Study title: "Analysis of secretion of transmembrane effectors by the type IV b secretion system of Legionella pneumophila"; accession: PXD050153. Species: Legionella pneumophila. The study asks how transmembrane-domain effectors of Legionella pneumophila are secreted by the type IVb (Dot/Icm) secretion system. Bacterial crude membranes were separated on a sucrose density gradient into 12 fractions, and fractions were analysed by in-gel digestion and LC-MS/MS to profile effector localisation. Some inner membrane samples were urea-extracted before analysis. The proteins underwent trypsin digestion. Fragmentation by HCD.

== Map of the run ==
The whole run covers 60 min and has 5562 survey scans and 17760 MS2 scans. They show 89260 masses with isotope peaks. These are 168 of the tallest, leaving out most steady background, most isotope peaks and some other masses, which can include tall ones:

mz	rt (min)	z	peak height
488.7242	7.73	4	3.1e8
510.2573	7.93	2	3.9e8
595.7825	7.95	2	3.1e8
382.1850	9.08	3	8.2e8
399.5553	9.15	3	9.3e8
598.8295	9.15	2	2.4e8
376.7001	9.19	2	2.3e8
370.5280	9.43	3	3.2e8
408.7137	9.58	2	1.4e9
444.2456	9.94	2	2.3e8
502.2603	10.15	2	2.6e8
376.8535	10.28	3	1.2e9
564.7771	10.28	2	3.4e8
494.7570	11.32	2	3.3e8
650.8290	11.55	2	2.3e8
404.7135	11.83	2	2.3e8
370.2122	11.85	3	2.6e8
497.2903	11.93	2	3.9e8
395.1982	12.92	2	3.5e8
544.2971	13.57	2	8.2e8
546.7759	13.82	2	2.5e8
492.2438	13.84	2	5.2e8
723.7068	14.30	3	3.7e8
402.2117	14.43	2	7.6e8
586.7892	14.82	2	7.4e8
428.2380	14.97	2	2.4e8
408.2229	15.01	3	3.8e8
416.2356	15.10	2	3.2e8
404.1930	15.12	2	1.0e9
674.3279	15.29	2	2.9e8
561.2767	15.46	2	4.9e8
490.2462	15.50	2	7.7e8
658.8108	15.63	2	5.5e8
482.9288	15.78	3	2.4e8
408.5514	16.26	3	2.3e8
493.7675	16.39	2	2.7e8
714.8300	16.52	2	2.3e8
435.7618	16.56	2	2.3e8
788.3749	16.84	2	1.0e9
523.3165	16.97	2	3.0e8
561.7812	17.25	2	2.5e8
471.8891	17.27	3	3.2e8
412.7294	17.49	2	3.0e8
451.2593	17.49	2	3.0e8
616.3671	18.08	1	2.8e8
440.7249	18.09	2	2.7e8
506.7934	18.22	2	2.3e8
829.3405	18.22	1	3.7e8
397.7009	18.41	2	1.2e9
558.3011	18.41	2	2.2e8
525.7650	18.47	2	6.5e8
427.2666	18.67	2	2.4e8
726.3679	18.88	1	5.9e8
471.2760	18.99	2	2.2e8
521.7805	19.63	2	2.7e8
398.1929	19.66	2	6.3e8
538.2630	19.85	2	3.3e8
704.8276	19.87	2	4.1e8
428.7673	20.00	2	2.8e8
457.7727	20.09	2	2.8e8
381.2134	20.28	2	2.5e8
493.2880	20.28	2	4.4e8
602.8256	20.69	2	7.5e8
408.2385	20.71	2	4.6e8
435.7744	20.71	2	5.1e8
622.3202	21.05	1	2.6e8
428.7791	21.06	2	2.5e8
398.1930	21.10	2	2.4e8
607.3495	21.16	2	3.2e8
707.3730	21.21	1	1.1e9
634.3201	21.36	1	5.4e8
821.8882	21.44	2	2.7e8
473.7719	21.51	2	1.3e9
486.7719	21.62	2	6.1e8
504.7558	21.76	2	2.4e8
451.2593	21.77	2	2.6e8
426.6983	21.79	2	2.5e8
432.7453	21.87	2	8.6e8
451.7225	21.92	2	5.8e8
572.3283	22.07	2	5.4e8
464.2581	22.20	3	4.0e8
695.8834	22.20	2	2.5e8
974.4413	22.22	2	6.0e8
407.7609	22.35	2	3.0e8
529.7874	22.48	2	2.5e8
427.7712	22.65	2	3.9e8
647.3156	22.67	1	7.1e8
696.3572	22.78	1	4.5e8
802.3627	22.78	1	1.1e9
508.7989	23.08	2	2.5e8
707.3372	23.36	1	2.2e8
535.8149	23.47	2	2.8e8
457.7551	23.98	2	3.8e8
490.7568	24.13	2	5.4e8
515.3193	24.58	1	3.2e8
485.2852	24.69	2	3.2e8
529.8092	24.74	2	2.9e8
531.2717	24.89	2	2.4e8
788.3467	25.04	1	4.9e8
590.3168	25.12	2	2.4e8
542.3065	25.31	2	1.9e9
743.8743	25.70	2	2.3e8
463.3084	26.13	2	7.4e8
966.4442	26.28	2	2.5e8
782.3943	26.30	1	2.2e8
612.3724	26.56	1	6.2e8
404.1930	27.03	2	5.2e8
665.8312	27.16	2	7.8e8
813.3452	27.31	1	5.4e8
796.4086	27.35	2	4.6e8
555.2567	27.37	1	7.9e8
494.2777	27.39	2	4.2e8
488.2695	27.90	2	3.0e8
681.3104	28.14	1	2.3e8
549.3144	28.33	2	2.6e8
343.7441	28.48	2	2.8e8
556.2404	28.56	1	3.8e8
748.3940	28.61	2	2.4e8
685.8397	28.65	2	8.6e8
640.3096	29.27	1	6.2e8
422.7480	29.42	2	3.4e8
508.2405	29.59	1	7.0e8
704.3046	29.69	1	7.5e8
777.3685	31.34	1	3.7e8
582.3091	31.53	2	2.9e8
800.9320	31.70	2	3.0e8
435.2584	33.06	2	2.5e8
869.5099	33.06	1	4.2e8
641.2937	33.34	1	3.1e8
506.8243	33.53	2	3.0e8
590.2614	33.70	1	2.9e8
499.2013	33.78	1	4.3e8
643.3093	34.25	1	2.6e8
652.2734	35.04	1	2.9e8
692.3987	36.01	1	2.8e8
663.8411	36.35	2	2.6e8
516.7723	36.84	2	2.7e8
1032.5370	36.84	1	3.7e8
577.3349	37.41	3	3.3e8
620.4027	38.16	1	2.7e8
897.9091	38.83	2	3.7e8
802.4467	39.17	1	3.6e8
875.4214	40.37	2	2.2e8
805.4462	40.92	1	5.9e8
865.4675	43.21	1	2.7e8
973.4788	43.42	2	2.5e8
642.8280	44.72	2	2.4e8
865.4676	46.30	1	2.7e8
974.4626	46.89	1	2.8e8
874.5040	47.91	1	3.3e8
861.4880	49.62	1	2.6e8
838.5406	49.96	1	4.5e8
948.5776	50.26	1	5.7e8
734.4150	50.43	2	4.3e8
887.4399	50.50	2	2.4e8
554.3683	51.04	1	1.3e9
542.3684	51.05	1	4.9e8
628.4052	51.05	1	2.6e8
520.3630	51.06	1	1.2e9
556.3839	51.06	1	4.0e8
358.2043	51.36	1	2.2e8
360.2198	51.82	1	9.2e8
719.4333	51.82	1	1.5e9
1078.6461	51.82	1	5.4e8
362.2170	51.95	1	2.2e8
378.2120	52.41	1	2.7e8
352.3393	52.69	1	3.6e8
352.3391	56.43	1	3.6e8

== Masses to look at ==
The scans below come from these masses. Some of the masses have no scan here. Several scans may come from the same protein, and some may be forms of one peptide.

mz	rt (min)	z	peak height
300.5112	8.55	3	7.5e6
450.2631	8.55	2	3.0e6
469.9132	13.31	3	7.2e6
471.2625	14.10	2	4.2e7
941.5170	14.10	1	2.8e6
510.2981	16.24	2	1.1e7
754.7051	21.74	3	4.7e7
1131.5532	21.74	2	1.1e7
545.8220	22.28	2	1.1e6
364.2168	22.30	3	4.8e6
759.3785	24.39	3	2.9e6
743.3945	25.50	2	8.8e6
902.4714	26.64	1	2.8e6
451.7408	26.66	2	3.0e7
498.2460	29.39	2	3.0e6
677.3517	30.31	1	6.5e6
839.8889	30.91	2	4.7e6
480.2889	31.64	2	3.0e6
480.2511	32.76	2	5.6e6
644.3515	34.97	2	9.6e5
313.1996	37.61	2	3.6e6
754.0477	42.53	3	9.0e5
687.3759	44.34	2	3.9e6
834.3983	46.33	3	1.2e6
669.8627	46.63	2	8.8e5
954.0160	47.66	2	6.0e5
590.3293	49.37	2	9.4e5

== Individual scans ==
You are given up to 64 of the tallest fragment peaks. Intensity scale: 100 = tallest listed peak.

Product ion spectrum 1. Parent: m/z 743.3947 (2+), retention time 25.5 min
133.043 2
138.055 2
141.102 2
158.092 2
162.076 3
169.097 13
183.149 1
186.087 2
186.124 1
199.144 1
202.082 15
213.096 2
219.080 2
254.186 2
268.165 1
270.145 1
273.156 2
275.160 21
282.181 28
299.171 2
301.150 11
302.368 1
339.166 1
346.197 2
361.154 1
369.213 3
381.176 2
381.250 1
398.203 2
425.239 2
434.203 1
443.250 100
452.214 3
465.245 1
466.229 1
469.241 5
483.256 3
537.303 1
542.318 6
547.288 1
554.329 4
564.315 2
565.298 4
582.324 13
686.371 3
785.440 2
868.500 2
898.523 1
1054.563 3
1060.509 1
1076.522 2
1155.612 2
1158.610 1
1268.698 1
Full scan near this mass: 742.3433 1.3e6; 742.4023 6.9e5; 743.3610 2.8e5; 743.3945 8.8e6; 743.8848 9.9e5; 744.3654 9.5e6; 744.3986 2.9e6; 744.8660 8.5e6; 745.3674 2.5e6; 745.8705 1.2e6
Peak annotations: none made
Sequence: unidentified

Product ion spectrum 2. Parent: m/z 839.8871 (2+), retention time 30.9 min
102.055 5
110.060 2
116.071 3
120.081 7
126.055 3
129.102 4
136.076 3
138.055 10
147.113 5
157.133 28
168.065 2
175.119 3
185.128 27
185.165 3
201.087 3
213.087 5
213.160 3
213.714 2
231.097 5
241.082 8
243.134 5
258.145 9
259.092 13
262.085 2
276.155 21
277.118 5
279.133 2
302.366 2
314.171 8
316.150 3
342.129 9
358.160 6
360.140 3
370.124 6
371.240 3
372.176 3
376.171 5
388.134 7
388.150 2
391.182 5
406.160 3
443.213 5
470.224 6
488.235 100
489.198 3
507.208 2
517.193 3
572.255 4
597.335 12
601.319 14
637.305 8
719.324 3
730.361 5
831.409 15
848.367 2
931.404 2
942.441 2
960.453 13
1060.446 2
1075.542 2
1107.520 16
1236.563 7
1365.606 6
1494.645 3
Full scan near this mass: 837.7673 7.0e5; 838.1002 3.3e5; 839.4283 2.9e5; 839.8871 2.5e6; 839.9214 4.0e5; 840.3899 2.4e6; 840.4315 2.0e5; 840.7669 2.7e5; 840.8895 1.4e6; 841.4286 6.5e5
Peak annotations: none made
Sequence: no reliable match

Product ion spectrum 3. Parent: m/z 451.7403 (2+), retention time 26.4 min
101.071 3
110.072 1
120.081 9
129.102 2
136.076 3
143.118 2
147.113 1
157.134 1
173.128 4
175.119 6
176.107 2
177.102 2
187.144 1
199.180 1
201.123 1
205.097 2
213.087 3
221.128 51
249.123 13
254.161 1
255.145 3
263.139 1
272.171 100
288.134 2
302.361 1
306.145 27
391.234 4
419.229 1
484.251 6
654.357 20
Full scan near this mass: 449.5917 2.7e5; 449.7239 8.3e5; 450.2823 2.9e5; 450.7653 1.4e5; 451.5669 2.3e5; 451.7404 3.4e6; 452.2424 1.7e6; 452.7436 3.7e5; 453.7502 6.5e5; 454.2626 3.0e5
Peak annotations: y2 = 272.171, a2 = 221.128, b3 = 306.145, y6 = 654.357, b2 = 249.123, immonium F = 120.081, y1 = 175.119, y4 = 484.251, a4 = 391.234, internal-PD = 213.087, y2-NH3 = 255.145, internal-FG-CO = 177.102, b3-H2O = 288.134, internal-FG = 205.097, y2-H2O = 254.161, b4 = 419.229
Sequence: TFGLPDPR (prob. 0.99)
Protein: Glycerol-3-phosphate acyltransferase (plsY, Q5ZT09)

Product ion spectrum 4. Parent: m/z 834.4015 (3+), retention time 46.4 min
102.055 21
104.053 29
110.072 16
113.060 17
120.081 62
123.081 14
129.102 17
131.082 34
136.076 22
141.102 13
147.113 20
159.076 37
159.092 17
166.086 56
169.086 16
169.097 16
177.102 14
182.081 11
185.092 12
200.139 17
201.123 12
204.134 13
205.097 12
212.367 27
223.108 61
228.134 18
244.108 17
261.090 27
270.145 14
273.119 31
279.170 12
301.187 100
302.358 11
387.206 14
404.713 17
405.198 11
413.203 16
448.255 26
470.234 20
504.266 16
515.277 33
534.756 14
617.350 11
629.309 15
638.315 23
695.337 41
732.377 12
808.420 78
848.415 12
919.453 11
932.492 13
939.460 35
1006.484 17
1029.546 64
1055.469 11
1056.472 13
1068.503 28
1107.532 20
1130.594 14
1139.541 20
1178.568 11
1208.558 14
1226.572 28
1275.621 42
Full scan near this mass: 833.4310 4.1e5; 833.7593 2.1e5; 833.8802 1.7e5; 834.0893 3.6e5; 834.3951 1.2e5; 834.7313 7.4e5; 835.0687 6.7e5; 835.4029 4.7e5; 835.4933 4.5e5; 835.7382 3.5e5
Peak annotations: y3 = 301.187, b7 = 808.420, immonium F = 120.081, y12 = 1275.621, b6 = 695.337, internal-AS = 159.076, b8 = 939.460, internal-AS-CO = 131.082, immonium M = 104.053, b9 = 1068.503, b11 = 1226.572, internal-ME = 261.090, y4 = 448.255, y12++ = 638.315, immonium E = 102.055, b10 = 1139.541, y1 = 147.113, b8++ = 470.234, y10 = 1107.532, y1-H2O = 129.102, b7++ = 404.713, y9 = 1006.484, immonium H = 110.072, internal-PA = 169.097, y12-H2O++ = 629.309, b9++ = 534.756, b11-H2O = 1208.558, internal-PAT = 270.145, y2 = 204.134, internal-PA-CO = 141.102, y7 = 848.415, internal-SP = 185.092, y11 = 1178.568, y8 = 919.453
Sequence: HSVIEEIMEASPATSAE(+14.02)QEFPGK (prob. 0.45); or HSVIEEIMEASPATSAEQE(+14.02)FPGK (prob. 0.45)
Protein: Glycerol-3-phosphate acyltransferase (plsY, Q5ZT09)

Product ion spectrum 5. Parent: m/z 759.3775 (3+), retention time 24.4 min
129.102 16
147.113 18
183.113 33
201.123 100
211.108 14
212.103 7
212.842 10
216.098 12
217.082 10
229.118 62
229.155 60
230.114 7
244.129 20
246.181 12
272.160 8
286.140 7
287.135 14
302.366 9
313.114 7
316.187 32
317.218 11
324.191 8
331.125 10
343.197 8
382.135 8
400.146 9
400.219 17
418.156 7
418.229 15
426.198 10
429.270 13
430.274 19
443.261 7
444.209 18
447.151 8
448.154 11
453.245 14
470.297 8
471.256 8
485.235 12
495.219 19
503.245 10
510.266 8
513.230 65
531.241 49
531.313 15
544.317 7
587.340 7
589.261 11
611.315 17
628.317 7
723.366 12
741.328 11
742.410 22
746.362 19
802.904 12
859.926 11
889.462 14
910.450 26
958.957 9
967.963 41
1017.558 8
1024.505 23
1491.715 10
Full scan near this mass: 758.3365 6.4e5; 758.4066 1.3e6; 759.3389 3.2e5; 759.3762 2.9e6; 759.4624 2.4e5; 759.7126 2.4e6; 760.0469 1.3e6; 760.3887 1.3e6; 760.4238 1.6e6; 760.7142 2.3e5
Peak annotations: a2 = 201.123, b2 = 229.118, y2-NH3 = 229.155, y17++ = 967.963, y16++ = 910.450, y18++ = 1024.505, y13++ = 746.362, y1 = 147.113, internal-IDTN = 444.209, y1-H2O = 129.102, b2-H2O = 211.108, y14++ = 802.904, y2 = 246.181, y15++ = 859.926, y3 = 317.218, internal-DTN = 331.125, y13 = 1491.715, y17-H2O++ = 958.957, b3-H2O = 324.191, internal-DTN-H2O = 313.114
Sequence: EVIDTNIEETEKTEQAEAVK (prob. 0.90)
Protein: a variant or close relative of Glycerol-3-phosphate acyltransferase (plsY, Q5ZT09)

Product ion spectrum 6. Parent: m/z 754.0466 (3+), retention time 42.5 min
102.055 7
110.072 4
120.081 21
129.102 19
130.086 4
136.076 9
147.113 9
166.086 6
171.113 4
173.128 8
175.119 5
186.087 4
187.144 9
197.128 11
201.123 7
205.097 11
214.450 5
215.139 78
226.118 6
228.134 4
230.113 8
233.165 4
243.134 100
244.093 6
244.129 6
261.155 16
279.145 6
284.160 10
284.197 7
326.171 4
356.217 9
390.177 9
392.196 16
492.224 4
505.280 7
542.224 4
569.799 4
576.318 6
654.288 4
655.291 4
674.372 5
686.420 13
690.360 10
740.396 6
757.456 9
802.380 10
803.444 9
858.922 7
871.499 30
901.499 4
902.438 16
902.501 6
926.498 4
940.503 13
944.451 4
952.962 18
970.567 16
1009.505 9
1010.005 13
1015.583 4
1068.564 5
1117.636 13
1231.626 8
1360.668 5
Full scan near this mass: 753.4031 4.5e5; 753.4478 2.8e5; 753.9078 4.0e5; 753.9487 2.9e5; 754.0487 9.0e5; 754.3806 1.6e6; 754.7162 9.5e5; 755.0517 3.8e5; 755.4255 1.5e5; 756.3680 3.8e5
Peak annotations: b2 = 243.134, a2 = 215.139, y1-H2O = 129.102, y16++ = 952.962, y3 = 392.196, y15++ = 902.438, y2 = 261.155, y17++ isotope = 1010.005, y8 = 940.503, y13++ = 802.380, y6 = 690.360, y1 = 147.113, immonium Y = 136.076, y7 = 803.444, y17++ = 1009.505, b3 = 356.217, y10 = 1231.626, internal-SL-CO = 173.128, y14++ = 858.922, y4 = 505.280, internal-SL = 201.123, immonium E = 102.055, internal-NE = 244.093, y5 = 576.318, y2-NH3 = 244.129, y9 = 1068.564, y11 = 1360.668, y16-NH3++ = 944.451, internal-LN = 228.134, immonium H = 110.072, y1-NH3 = 130.086, internal-NA = 186.087
Sequence: LEITSLNEEYQHLNALMNK (prob. 0.99)
Protein: Signal peptide peptidase SppA (Protease IV) (lpg0855, Q5ZX77)
Likely interfering peptide: FGGQFVNAGEIIVR/2 at m/z 753.91, with y1 = 175.119, b2 = 205.097, b4 = 390.177, y6 = 686.420, y7 = 757.456, y8 = 871.499, y9 = 970.567, y10 = 1117.636

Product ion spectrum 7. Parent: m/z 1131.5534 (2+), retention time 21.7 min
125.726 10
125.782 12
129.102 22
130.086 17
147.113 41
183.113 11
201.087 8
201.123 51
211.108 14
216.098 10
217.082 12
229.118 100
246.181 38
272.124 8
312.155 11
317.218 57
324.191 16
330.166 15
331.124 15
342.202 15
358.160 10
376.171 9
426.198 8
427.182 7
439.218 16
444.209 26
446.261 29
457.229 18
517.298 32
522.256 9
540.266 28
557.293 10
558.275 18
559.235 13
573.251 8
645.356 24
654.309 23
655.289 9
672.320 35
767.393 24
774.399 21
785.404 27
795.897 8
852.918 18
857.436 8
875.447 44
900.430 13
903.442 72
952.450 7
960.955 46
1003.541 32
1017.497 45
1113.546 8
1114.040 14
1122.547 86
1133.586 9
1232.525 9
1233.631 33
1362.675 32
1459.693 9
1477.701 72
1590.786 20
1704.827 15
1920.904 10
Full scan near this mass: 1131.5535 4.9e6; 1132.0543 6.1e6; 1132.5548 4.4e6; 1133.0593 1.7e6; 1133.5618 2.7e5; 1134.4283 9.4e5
Peak annotations: b2 = 229.118, precursor-H2O++ = 1122.547, y16++ = 903.442, y13 = 1477.701, y3 = 317.218, a2 = 201.123, y17++ = 960.955, y18++ = 1017.497, y8 = 875.447, y1 = 147.113, y2 = 246.181, b6 = 672.320, y11 = 1233.631, y12 = 1362.675, y9 = 1003.541, y5 = 517.298, y4 = 446.261, b5-H2O = 540.266, b7 = 785.404, internal-IDTN = 444.209, y6 = 645.356, b7-H2O = 767.393, b6-H2O = 654.309, y1-H2O = 129.102, y7 = 774.399, y14 = 1590.786, b5 = 558.275, y15++ = 852.918, b4 = 457.229, y1-NH3 = 130.086, b4-H2O = 439.218, b3-H2O = 324.191, y15 = 1704.827, internal-IDT = 330.166, b3 = 342.202, internal-DTN = 331.124, b2-H2O = 211.108, b8 = 900.430, internal-DT = 217.082, internal-IDT-H2O = 312.155, internal-TN = 216.098, internal-IDE = 358.160, y17 = 1920.904, b6-NH3 = 655.289, y13-H2O = 1459.693, y14++ = 795.897, internal-AEA = 272.124, y8-H2O = 857.436, internal-AE = 201.087, y17-NH3++ = 952.450
Sequence: EVIDTNIDETEKTEQAEAVK (prob. 0.99)
Protein: Glycerol-3-phosphate acyltransferase (plsY, Q5ZT09)

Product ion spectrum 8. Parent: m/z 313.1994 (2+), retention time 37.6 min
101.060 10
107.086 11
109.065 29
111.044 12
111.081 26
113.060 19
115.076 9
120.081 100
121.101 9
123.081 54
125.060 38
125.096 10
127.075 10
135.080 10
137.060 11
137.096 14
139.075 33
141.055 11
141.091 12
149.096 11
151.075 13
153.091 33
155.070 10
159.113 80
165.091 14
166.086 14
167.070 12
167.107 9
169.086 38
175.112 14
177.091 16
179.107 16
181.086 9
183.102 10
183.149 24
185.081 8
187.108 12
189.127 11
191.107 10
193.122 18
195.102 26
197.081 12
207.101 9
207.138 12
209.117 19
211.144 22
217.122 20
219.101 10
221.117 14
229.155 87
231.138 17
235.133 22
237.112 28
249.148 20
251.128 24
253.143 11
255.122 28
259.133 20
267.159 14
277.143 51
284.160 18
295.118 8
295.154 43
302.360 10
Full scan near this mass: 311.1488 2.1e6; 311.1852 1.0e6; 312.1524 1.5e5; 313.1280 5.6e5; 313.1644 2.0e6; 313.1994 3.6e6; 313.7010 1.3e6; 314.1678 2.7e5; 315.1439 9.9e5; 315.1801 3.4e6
Peak annotations: none made
Sequence: not identified

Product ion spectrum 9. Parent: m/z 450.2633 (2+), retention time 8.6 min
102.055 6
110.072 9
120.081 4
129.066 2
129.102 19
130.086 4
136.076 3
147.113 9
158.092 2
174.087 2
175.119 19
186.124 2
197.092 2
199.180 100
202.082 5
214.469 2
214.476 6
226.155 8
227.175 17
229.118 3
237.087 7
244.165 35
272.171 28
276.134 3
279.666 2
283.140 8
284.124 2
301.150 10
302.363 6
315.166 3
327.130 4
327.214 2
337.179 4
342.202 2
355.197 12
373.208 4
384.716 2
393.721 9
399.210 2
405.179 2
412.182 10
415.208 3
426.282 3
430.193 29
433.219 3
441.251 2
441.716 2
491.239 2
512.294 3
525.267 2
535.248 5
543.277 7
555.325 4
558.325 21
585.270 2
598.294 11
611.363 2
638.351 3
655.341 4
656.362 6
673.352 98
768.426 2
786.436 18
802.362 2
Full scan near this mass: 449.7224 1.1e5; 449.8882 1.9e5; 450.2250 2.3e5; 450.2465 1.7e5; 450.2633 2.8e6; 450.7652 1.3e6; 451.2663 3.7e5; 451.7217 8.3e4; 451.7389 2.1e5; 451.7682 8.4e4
Peak annotations: a2 = 199.180, y6 = 673.352, y2 = 244.165, internal-DGKE = 430.193, y5 = 558.325, y1-H2O = 129.102, y7 = 786.436, b2 = 227.175, y3-H2O = 355.197, internal-DGK = 301.150, y1 = 147.113, y7++ = 393.721, y2-H2O = 226.155, immonium E = 102.055, b6 = 656.362, y6-H2O = 655.341, y1-NH3 = 130.086, y6++ = 337.179, y3 = 373.208, b6-H2O = 638.351, internal-GKE = 315.166, internal-ID = 229.118, internal-GK = 186.124, b3 = 342.202, y5++ = 279.666, y7-H2O = 768.426, y7-H2O++ = 384.716
Sequence: LIDGKEPK (prob. 0.99)
Protein: Glycerol-3-phosphate acyltransferase (plsY, Q5ZT09)

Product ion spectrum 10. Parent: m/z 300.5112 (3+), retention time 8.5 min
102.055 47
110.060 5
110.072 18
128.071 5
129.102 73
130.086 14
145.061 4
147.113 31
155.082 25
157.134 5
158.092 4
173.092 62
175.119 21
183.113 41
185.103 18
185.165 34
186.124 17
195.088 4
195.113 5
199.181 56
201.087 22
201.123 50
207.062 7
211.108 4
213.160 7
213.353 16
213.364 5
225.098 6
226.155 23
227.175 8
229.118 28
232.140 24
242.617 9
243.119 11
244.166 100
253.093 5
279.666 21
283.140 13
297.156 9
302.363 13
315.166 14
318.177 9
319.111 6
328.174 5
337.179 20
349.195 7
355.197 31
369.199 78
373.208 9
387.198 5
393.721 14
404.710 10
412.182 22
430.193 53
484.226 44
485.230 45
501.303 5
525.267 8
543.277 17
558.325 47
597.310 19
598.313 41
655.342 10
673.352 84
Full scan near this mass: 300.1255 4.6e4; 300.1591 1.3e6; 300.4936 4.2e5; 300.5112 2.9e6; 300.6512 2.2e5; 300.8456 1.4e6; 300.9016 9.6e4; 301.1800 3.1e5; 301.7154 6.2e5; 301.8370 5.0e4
The same neutral mass as scan 9, in a different charge state and at about the same time. Recurring here: that scan's y1, y2, y3, y5, y5++, y6, y6++ and y7++.
Peak annotations: y2 = 244.166, y6 = 673.352, y1-H2O = 129.102, a2 = 199.181, internal-DGKE = 430.193, immonium E = 102.055, y5 = 558.325, y1 = 147.113, y3-H2O = 355.197, y2-H2O = 226.155, y5++ = 279.666, y6++ = 337.179, internal-GKE = 315.166, y1-NH3 = 130.086, y7++ = 393.721, y6-H2O = 655.342, internal-GKE-H2O = 297.156, y3 = 373.208, b2 = 227.175, y4 = 501.303, y6-H2O++ = 328.174
Sequence: LIDGKEPK (prob. 0.99)
Protein: Glycerol-3-phosphate acyltransferase (plsY, Q5ZT09)

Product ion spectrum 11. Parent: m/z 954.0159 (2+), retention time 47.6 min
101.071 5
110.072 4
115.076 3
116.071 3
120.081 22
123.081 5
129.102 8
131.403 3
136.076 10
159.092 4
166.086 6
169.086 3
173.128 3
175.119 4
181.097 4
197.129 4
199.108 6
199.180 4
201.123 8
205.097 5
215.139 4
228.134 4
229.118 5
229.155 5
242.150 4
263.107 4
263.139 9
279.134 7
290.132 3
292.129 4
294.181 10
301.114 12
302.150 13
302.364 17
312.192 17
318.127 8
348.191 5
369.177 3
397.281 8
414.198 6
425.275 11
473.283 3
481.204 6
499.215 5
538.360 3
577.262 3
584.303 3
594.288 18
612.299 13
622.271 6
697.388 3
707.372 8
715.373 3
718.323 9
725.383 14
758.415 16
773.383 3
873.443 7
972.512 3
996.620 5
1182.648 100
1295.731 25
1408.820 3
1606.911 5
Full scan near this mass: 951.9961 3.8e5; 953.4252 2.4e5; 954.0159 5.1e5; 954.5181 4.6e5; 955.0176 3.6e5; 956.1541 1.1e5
Peak annotations: y11 = 1182.648, y12 = 1295.731, b6-H2O = 594.288, internal-PTI = 312.192, y7 = 758.415, b7 = 725.383, b6 = 612.299, b3 = 301.114, internal-PTII = 425.275, internal-PTI-H2O = 294.181, b7-H2O = 707.372, internal-VE-CO = 201.123, y8 = 873.443, b5-H2O = 481.204, internal-PT = 199.108, internal-VE = 229.118, immonium Q = 101.071, y15 = 1606.911, b5 = 499.215, internal-PT-H2O = 181.097, internal-TI = 215.139, internal-TI-H2O = 197.129, y1 = 175.119, y9 = 972.512, a6 = 584.303, a7 = 697.388, y4 = 473.283, y13 = 1408.820
Sequence: N(+0.98)GQPTIIPLVDGVEIGQR (prob. 0.90); or NGQ(+0.98)PTIIPLVDGVEIGQR (prob. 0.05)
Protein: Dot/Icm T4SS effector LegP (legP, A0AAN5Q1V0)

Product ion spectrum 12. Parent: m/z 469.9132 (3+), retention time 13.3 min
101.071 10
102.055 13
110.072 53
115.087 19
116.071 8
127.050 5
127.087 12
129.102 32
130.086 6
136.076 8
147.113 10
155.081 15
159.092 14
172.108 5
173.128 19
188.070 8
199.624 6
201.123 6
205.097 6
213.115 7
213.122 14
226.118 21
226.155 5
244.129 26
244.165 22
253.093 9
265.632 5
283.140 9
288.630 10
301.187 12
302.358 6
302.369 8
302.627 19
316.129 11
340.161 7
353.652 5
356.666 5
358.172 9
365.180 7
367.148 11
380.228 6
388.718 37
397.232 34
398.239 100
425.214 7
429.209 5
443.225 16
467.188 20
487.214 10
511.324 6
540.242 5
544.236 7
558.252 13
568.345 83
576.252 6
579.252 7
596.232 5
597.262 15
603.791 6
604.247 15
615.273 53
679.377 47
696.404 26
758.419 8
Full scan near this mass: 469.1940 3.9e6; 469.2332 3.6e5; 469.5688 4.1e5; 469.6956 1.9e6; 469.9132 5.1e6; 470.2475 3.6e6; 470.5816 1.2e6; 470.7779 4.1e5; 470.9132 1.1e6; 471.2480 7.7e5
Peak annotations: y4 = 398.239, y6 = 568.345, b7 = 615.273, y7-NH3 = 679.377, y8-NH3++ = 388.718, y8++ = 397.232, y1-H2O = 129.102, internal-DK = 244.129, y7 = 696.404, y2 = 244.165, internal-PQ = 226.118, b7-H2O = 597.262, internal-GP = 155.081, b6 = 558.252, immonium E = 102.055, internal-GP-CO = 127.087, y3 = 301.187, b5 = 487.214, immonium Q = 101.071, y1 = 147.113, b3-H2O = 283.140, b4 = 358.172, b4-H2O = 340.161, y4-H2O = 380.228, y1-NH3 = 130.086, y4++ = 199.624, y5 = 511.324, b6-H2O = 540.242, y2-H2O = 226.155, b8++ = 356.666
Sequence: GDKGEAGPQGLPGPK (prob. 0.99)
Protein: Tail fiber protein (sclB, Q5ZS75)

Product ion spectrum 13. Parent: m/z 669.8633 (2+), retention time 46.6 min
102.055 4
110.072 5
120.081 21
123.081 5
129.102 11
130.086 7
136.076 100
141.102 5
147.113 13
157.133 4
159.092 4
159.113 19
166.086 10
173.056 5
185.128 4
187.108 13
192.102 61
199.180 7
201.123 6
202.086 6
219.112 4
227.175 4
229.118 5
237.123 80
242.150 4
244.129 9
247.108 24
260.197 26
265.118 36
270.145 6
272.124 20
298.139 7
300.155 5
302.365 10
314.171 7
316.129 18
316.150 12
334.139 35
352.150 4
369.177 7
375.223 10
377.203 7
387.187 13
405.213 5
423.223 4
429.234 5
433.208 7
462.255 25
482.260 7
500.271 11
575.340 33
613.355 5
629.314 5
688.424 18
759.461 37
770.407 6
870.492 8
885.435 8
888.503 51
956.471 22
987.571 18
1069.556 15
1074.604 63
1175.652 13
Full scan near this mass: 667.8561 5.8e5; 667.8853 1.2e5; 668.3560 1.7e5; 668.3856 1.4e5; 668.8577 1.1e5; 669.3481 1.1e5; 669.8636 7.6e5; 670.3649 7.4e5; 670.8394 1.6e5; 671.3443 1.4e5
Peak annotations: immonium Y = 136.076, a2 = 237.123, y10 = 1074.604, y8 = 888.503, y7 = 759.461, b2 = 265.118, b3-H2O = 334.139, y5 = 575.340, y2 = 260.197, y4 = 462.255, b2-H2O = 247.108, internal-SV-CO = 159.113, y6 = 688.424, y9 = 987.571, internal-SVEA = 387.187, y1 = 147.113, y11 = 1175.652, internal-SV = 187.108, internal-SVE = 316.150, y1-H2O = 129.102, y3 = 375.223, y8-H2O = 870.492, internal-EAI = 314.171, b4-H2O = 433.208, y1-NH3 = 130.086, internal-SVE-H2O = 298.139, internal-IL-CO = 199.180, internal-LS = 201.123, internal-VE = 229.118, internal-ILSD = 429.234, internal-VEA = 300.155, internal-IL = 227.175, b3 = 352.150, immonium E = 102.055, internal-AI = 185.128, internal-AI-CO = 157.133
Sequence: YTSVEAILSDLK (prob. 0.99)
Protein: DUF5617 domain-containing protein (O6C86_12800, A0AAP3HFM2)
Likely interfering peptide: DGVIADFFVTEK/2 at m/z 670.84, with b2 = 173.056, b3 = 272.124, y3 = 377.203, y6 = 770.407, y7 = 885.435, y8 = 956.471, y9 = 1069.556

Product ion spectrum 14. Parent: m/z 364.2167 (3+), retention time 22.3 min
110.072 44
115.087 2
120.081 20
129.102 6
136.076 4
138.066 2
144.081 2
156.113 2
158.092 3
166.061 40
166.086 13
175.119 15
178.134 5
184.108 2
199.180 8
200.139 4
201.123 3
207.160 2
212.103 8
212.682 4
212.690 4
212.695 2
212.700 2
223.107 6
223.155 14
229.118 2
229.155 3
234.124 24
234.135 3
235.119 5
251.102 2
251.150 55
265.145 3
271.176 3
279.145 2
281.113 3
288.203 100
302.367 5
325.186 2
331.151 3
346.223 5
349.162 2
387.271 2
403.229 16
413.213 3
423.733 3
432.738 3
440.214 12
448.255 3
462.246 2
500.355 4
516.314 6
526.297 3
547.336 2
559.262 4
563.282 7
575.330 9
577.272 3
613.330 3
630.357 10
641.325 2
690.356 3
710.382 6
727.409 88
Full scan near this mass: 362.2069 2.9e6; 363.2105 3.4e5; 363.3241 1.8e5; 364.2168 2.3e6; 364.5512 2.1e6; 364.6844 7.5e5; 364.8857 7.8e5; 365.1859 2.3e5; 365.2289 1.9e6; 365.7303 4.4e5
Peak annotations: y2 = 288.203, y6 = 727.409, internal-IH = 251.150, immonium H = 110.072, y3 = 403.229, y1 = 175.119, internal-IH-CO = 223.155, internal-PNID = 440.214, y5 = 630.357, b5 = 575.330, internal-PN = 212.103, a2 = 199.180, y6-NH3 = 710.382, y4 = 516.314, internal-HP = 235.119, b3-H2O = 346.223, y7++ = 432.738, y2-NH3 = 271.176, internal-ID-CO = 201.123, y7-H2O++ = 423.733, y1-NH3 = 158.092, y5-NH3 = 613.330, internal-HPN = 349.162, internal-IHPN = 462.246, internal-PN-CO = 184.108, internal-PNI = 325.186, a5 = 547.336, internal-ID = 229.118
Sequence: IIHPNIDIR (prob. 0.99)
Protein: DUF5617 domain-containing protein (O6C86_12800, A0AAP3HFM2)

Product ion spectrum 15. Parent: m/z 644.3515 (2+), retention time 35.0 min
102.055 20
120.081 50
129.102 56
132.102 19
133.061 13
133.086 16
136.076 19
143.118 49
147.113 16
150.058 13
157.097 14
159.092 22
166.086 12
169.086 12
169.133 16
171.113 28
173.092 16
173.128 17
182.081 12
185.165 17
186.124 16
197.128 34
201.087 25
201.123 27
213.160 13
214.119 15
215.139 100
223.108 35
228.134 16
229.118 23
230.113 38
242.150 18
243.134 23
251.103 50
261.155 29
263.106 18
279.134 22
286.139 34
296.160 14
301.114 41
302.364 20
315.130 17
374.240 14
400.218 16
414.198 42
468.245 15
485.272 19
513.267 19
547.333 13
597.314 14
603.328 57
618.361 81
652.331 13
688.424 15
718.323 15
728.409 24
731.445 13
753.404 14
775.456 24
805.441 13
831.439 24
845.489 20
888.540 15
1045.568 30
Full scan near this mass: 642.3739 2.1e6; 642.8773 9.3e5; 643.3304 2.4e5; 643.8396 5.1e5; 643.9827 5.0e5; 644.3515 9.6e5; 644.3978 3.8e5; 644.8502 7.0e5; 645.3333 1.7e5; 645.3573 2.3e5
Peak annotations: a2 = 215.139, y5 = 618.361, y1-H2O = 129.102, immonium F = 120.081, y9 = 1045.568, y2 = 261.155, b2 = 243.134, a1 = 102.055, y7 = 845.489, internal-AEN = 315.130, y1 = 147.113, y3 = 374.240, b3-H2O = 296.160, y6 = 731.445, b6-H2O = 652.331
Sequence: EIAENLPFINK (prob. 0.99)
Protein: Dot/Icm T4SS effector LegP (legP, A0AAN5Q1V0)

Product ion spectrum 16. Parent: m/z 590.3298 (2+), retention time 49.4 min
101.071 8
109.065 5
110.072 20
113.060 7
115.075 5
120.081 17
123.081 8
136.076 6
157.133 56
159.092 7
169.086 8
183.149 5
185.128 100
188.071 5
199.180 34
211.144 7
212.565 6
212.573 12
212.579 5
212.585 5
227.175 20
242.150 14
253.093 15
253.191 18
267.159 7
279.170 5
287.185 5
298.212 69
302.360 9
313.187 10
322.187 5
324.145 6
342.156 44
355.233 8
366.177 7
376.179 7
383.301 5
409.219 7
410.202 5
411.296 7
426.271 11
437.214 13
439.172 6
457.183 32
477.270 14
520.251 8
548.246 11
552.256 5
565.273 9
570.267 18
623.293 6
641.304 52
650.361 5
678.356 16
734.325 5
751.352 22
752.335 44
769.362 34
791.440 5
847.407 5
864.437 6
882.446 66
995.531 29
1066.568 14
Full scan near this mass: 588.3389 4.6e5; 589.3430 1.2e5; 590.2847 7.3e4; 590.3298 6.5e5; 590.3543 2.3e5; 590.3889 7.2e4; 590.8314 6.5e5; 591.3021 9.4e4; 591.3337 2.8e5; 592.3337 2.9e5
Peak annotations: b2 = 185.128, b3 = 298.212, y7 = 882.446, a2 = 157.133, y5 = 641.304, y2 = 342.156, y6-NH3 = 752.335, y6 = 769.362, internal-IL-CO = 199.180, y3 = 457.183, y8 = 995.531, y6-H2O = 751.352, internal-IL = 227.175, immonium H = 110.072, y4 = 570.267, internal-DH = 253.093, internal-LQ = 242.150, y9 = 1066.568, internal-AIDH = 437.214, internal-AILQ = 426.271, internal-LQA = 313.187, internal-ILQ = 355.233, immonium Q = 101.071, b4 = 411.296, y6-H2O++ = 376.179, immonium W = 159.092, internal-IDH = 366.177, y5-H2O = 623.293, y7-H2O = 864.437, y3-H2O = 439.172, y2-H2O = 324.145, a4 = 383.301, y4-H2O = 552.256
Sequence: LAILQAIDHW (prob. 0.99)
Protein: Dot/Icm T4SS effector LegP (legP, A0AAN5Q1V0)

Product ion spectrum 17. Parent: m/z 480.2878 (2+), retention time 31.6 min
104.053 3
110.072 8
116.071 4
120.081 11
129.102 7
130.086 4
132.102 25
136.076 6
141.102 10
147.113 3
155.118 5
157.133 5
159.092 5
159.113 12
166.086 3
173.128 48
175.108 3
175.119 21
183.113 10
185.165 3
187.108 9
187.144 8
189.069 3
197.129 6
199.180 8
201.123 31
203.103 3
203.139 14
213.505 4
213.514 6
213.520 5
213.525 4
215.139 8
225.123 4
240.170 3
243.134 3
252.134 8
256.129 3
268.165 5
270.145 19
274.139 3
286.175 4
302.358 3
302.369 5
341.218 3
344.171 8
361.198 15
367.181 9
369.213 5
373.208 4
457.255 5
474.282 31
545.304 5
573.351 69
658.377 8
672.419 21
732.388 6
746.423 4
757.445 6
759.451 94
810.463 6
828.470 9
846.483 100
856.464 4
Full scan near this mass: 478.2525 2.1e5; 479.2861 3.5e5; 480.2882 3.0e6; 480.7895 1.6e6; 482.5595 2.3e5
Peak annotations: y7 = 846.483, y6 = 759.451, y4 = 573.351, a2 = 173.128, y3 = 474.282, b2 = 201.123, y1 = 175.119, y5 = 672.419, b3-H2O = 270.145, y2 = 361.198, internal-SV-CO = 159.113, b2-H2O = 183.113, y7-H2O = 828.470, internal-SV = 187.108, y2-NH3 = 344.171, immonium W = 159.092, y3-NH3 = 457.255, b4-H2O = 369.213, internal-SVV-H2O = 268.165, internal-SSVV = 373.208, internal-SVV = 286.175, internal-SSV-H2O = 256.129, internal-SSV = 274.139
Sequence: ISSVVLWR (prob. 0.99)
Protein: Calcium/sodium antiporter (JBJ86_05440, A0AAN5T149)

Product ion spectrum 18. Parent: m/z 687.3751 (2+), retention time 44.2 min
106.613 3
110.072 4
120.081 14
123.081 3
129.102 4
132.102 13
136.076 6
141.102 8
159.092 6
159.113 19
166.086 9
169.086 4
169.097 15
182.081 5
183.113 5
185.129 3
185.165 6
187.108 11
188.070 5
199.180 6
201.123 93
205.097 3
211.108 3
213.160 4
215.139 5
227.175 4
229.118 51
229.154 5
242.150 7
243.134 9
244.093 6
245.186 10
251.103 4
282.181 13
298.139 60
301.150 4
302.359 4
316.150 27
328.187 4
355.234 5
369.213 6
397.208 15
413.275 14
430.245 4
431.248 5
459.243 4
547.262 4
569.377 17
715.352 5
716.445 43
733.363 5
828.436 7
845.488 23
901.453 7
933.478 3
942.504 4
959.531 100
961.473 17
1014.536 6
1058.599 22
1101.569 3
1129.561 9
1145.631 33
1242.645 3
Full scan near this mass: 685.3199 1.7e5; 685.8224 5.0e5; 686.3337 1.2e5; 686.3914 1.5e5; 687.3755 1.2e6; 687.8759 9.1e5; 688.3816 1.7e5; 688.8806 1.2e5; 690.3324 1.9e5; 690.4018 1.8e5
Peak annotations: y8 = 959.531, a2 = 201.123, b3-H2O = 298.139, b2 = 229.118, y6 = 716.445, y10 = 1145.631, b3 = 316.150, y7 = 845.488, y9 = 1058.599, internal-SV-CO = 159.113, y5 = 569.377, b8 = 961.473, b4-H2O = 397.208, internal-PA = 169.097, y4 = 413.275, immonium F = 120.081, internal-PAI = 282.181, y1 = 132.102, internal-SV = 187.108, y2 = 245.186, b10 = 1129.561, internal-PA-CO = 141.102, internal-NE = 244.093, y2-H2O = 227.175, y8-NH3 = 942.504, internal-SVN = 301.150, internal-NEFR = 547.262, internal-AI = 185.129, a8 = 933.478, a10 = 1101.569, b2-H2O = 211.108, b11 = 1242.645
Sequence: DLSVNEFRPAIL (prob. 0.99)
Protein: Calcium/sodium antiporter (JBJ86_05440, A0AAN5T149)

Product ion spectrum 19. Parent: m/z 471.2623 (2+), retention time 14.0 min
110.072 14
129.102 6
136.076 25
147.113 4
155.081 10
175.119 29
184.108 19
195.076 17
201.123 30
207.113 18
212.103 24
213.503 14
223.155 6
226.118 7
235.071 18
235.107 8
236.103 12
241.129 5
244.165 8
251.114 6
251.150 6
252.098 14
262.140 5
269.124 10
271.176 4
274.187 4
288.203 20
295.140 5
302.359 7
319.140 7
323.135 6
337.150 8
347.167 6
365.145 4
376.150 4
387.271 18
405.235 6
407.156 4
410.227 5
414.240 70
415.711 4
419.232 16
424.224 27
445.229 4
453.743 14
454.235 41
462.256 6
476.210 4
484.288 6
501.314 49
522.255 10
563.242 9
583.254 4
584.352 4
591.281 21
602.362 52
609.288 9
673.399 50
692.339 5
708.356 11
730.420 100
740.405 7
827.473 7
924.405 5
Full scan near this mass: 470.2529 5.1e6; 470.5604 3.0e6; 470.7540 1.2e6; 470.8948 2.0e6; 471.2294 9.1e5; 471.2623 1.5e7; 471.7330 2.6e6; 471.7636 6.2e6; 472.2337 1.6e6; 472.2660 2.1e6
Peak annotations: y7 = 730.420, y8++ = 414.240, y5 = 602.362, y6 = 673.399, y4 = 501.314, y1 = 175.119, b2 = 212.103, y2 = 288.203, a2 = 184.108, y3 = 387.271, b2-NH3 = 195.076, b3-NH3 = 252.098, internal-PG = 155.081, b3 = 269.124, internal-PGA = 226.118, y8 = 827.473, b3-H2O = 251.114, y8-H2O++ = 405.235, b4-NH3 = 323.135, precursor-H2O++ = 462.256, y4-NH3 = 484.288, a3 = 241.129, y2-NH3 = 271.176, y5-H2O = 584.352
Sequence: NPGATNVLR (prob. 0.99)
Protein: Glycerol-3-phosphate acyltransferase (plsY, Q5ZT09)

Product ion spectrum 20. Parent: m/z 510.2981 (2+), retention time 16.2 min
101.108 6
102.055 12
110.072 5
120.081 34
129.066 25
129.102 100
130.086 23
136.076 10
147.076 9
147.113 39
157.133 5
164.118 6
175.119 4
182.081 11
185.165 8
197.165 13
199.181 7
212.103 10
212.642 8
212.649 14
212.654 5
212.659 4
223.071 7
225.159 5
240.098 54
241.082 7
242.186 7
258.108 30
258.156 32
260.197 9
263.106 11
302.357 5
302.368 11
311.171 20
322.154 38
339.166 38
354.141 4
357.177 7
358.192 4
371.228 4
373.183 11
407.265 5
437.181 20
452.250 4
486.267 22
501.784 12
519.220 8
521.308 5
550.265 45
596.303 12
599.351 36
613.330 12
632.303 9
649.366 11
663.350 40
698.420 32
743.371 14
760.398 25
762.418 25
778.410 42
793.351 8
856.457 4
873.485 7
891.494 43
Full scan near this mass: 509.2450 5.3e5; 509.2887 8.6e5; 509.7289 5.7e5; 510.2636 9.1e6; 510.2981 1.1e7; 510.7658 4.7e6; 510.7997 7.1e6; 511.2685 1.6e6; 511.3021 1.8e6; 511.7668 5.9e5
Peak annotations: y1-H2O = 129.102, y7 = 891.494, y6 = 778.410, y1 = 147.113, b6 = 760.398, y1-NH3 = 130.086, b6-NH3 = 743.371, precursor-NH3++ = 501.784, immonium E = 102.055, y5 = 649.366, y2 = 260.197, internal-LEM(+15.99)E = 519.220, b7 = 873.485, b2 = 242.186, a1 = 101.108, b2-NH3 = 225.159, b7-NH3 = 856.457, b3 = 371.228
Sequence: KLEM(+15.99)EILK (prob. 0.50)
Protein: site-specific DNA-methyltransferase (adenine-specific) (JBK99_02400, A0AAN5SWK7), if the peptide is right

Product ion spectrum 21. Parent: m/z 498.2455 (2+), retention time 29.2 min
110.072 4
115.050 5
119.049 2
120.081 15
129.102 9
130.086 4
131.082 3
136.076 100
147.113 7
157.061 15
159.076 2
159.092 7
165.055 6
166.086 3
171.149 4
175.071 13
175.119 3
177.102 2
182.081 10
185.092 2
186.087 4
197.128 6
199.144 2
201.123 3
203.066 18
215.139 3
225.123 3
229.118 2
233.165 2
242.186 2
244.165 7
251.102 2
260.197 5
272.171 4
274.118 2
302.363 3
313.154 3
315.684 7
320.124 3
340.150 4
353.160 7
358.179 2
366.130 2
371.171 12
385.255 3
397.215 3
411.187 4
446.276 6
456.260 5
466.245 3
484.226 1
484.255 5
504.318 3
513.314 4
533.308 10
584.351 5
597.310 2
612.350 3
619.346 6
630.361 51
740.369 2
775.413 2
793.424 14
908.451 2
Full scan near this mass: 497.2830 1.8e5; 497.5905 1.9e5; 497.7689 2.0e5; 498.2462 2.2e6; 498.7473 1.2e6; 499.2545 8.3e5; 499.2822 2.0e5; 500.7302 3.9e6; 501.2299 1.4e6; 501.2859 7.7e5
Peak annotations: immonium Y = 136.076, y5 = 630.361, b2 = 203.066, y6 = 793.424, a2 = 175.071, internal-PSW = 371.171, y4 = 533.308, y1-H2O = 129.102, internal-PSW-H2O = 353.160, y1 = 147.113, immonium W = 159.092, y5++ = 315.684, y3 = 446.276, internal-PSWL = 484.255, y2 = 260.197, y1-NH3 = 130.086, y6++ = 397.215, y5-H2O = 612.350, internal-SW = 274.118, internal-PS = 185.092, y7 = 908.451, b3 = 366.130, y2-H2O = 242.186, y6-H2O = 775.413
Sequence: SDYPSWLK (prob. 0.99)
Protein: DUF4153 domain-containing protein (JBK99_06160, A0A4T1EEH3)

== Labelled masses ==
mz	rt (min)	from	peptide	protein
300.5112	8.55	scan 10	LIDGKEPK	plsY
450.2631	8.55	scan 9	LIDGKEPK	plsY
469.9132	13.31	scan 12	GDKGEAGPQGLPGPK	sclB
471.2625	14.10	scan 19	NPGATNVLR	plsY
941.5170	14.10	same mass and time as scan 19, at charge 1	NPGATNVLR	plsY
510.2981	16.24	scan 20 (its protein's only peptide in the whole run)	KLEM(+15.99)EILK (uncertain)	site-specific DNA-methyltransferase (adenine-specific) (A0AAN5SWK7), if the peptide is right (rests on one peptide)
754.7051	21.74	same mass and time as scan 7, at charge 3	EVIDTNIDETEKTEQAEAVK	plsY
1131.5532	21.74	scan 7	EVIDTNIDETEKTEQAEAVK	plsY
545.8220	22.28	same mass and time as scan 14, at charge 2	IIHPNIDIR	DUF5617 domain-containing protein (A0AAP3HFM2)
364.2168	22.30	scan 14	IIHPNIDIR	DUF5617 domain-containing protein (A0AAP3HFM2)
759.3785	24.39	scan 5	EVIDTNIEETEKTEQAEAVK	a variant or close relative of plsY
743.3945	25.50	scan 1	not assigned	-
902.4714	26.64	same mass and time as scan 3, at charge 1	TFGLPDPR	plsY
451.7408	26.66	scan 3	TFGLPDPR	plsY
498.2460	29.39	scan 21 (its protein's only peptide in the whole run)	SDYPSWLK	DUF4153 domain-containing protein (A0A4T1EEH3) (rests on one peptide)
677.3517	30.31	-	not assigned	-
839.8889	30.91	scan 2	not assigned	-
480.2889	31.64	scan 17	ISSVVLWR	Calcium/sodium antiporter (A0AAN5T149)
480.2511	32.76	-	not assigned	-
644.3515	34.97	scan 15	EIAENLPFINK	legP
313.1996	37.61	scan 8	not assigned	-
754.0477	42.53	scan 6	LEITSLNEEYQHLNALMNK	Signal peptide peptidase SppA (Protease IV) (Q5ZX77)
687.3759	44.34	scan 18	DLSVNEFRPAIL	Calcium/sodium antiporter (A0AAN5T149)
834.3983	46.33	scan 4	HSVIEEIMEASPATSAE(+14.02)QEFPGK (site uncertain)	plsY
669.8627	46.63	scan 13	YTSVEAILSDLK	DUF5617 domain-containing protein (A0AAP3HFM2)
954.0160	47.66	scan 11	N(+0.98)GQPTIIPLVDGVEIGQR (site uncertain)	legP
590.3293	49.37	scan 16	LAILQAIDHW	legP

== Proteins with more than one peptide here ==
- Scans 3, 4, 5, 7, 9, 10 and 19: 6 peptides of Glycerol-3-phosphate acyltransferase (plsY, Q5ZT09) or of its close relatives.
- Scans 11, 15 and 16: 3 peptides of Dot/Icm T4SS effector LegP (legP, A0AAN5Q1V0). These scans cover residues 87-107 and 231-248 of its 266 residues.
- Scans 13 and 14: 2 peptides of DUF5617 domain-containing protein (O6C86_12800, A0AAP3HFM2). These scans cover residues 6-14 and 477-488 of its 524 residues.
- Scans 17 and 18: 2 peptides of Calcium/sodium antiporter (JBJ86_05440, A0AAN5T149). These scans cover residues 153-164 and 264-271 of its 319 residues.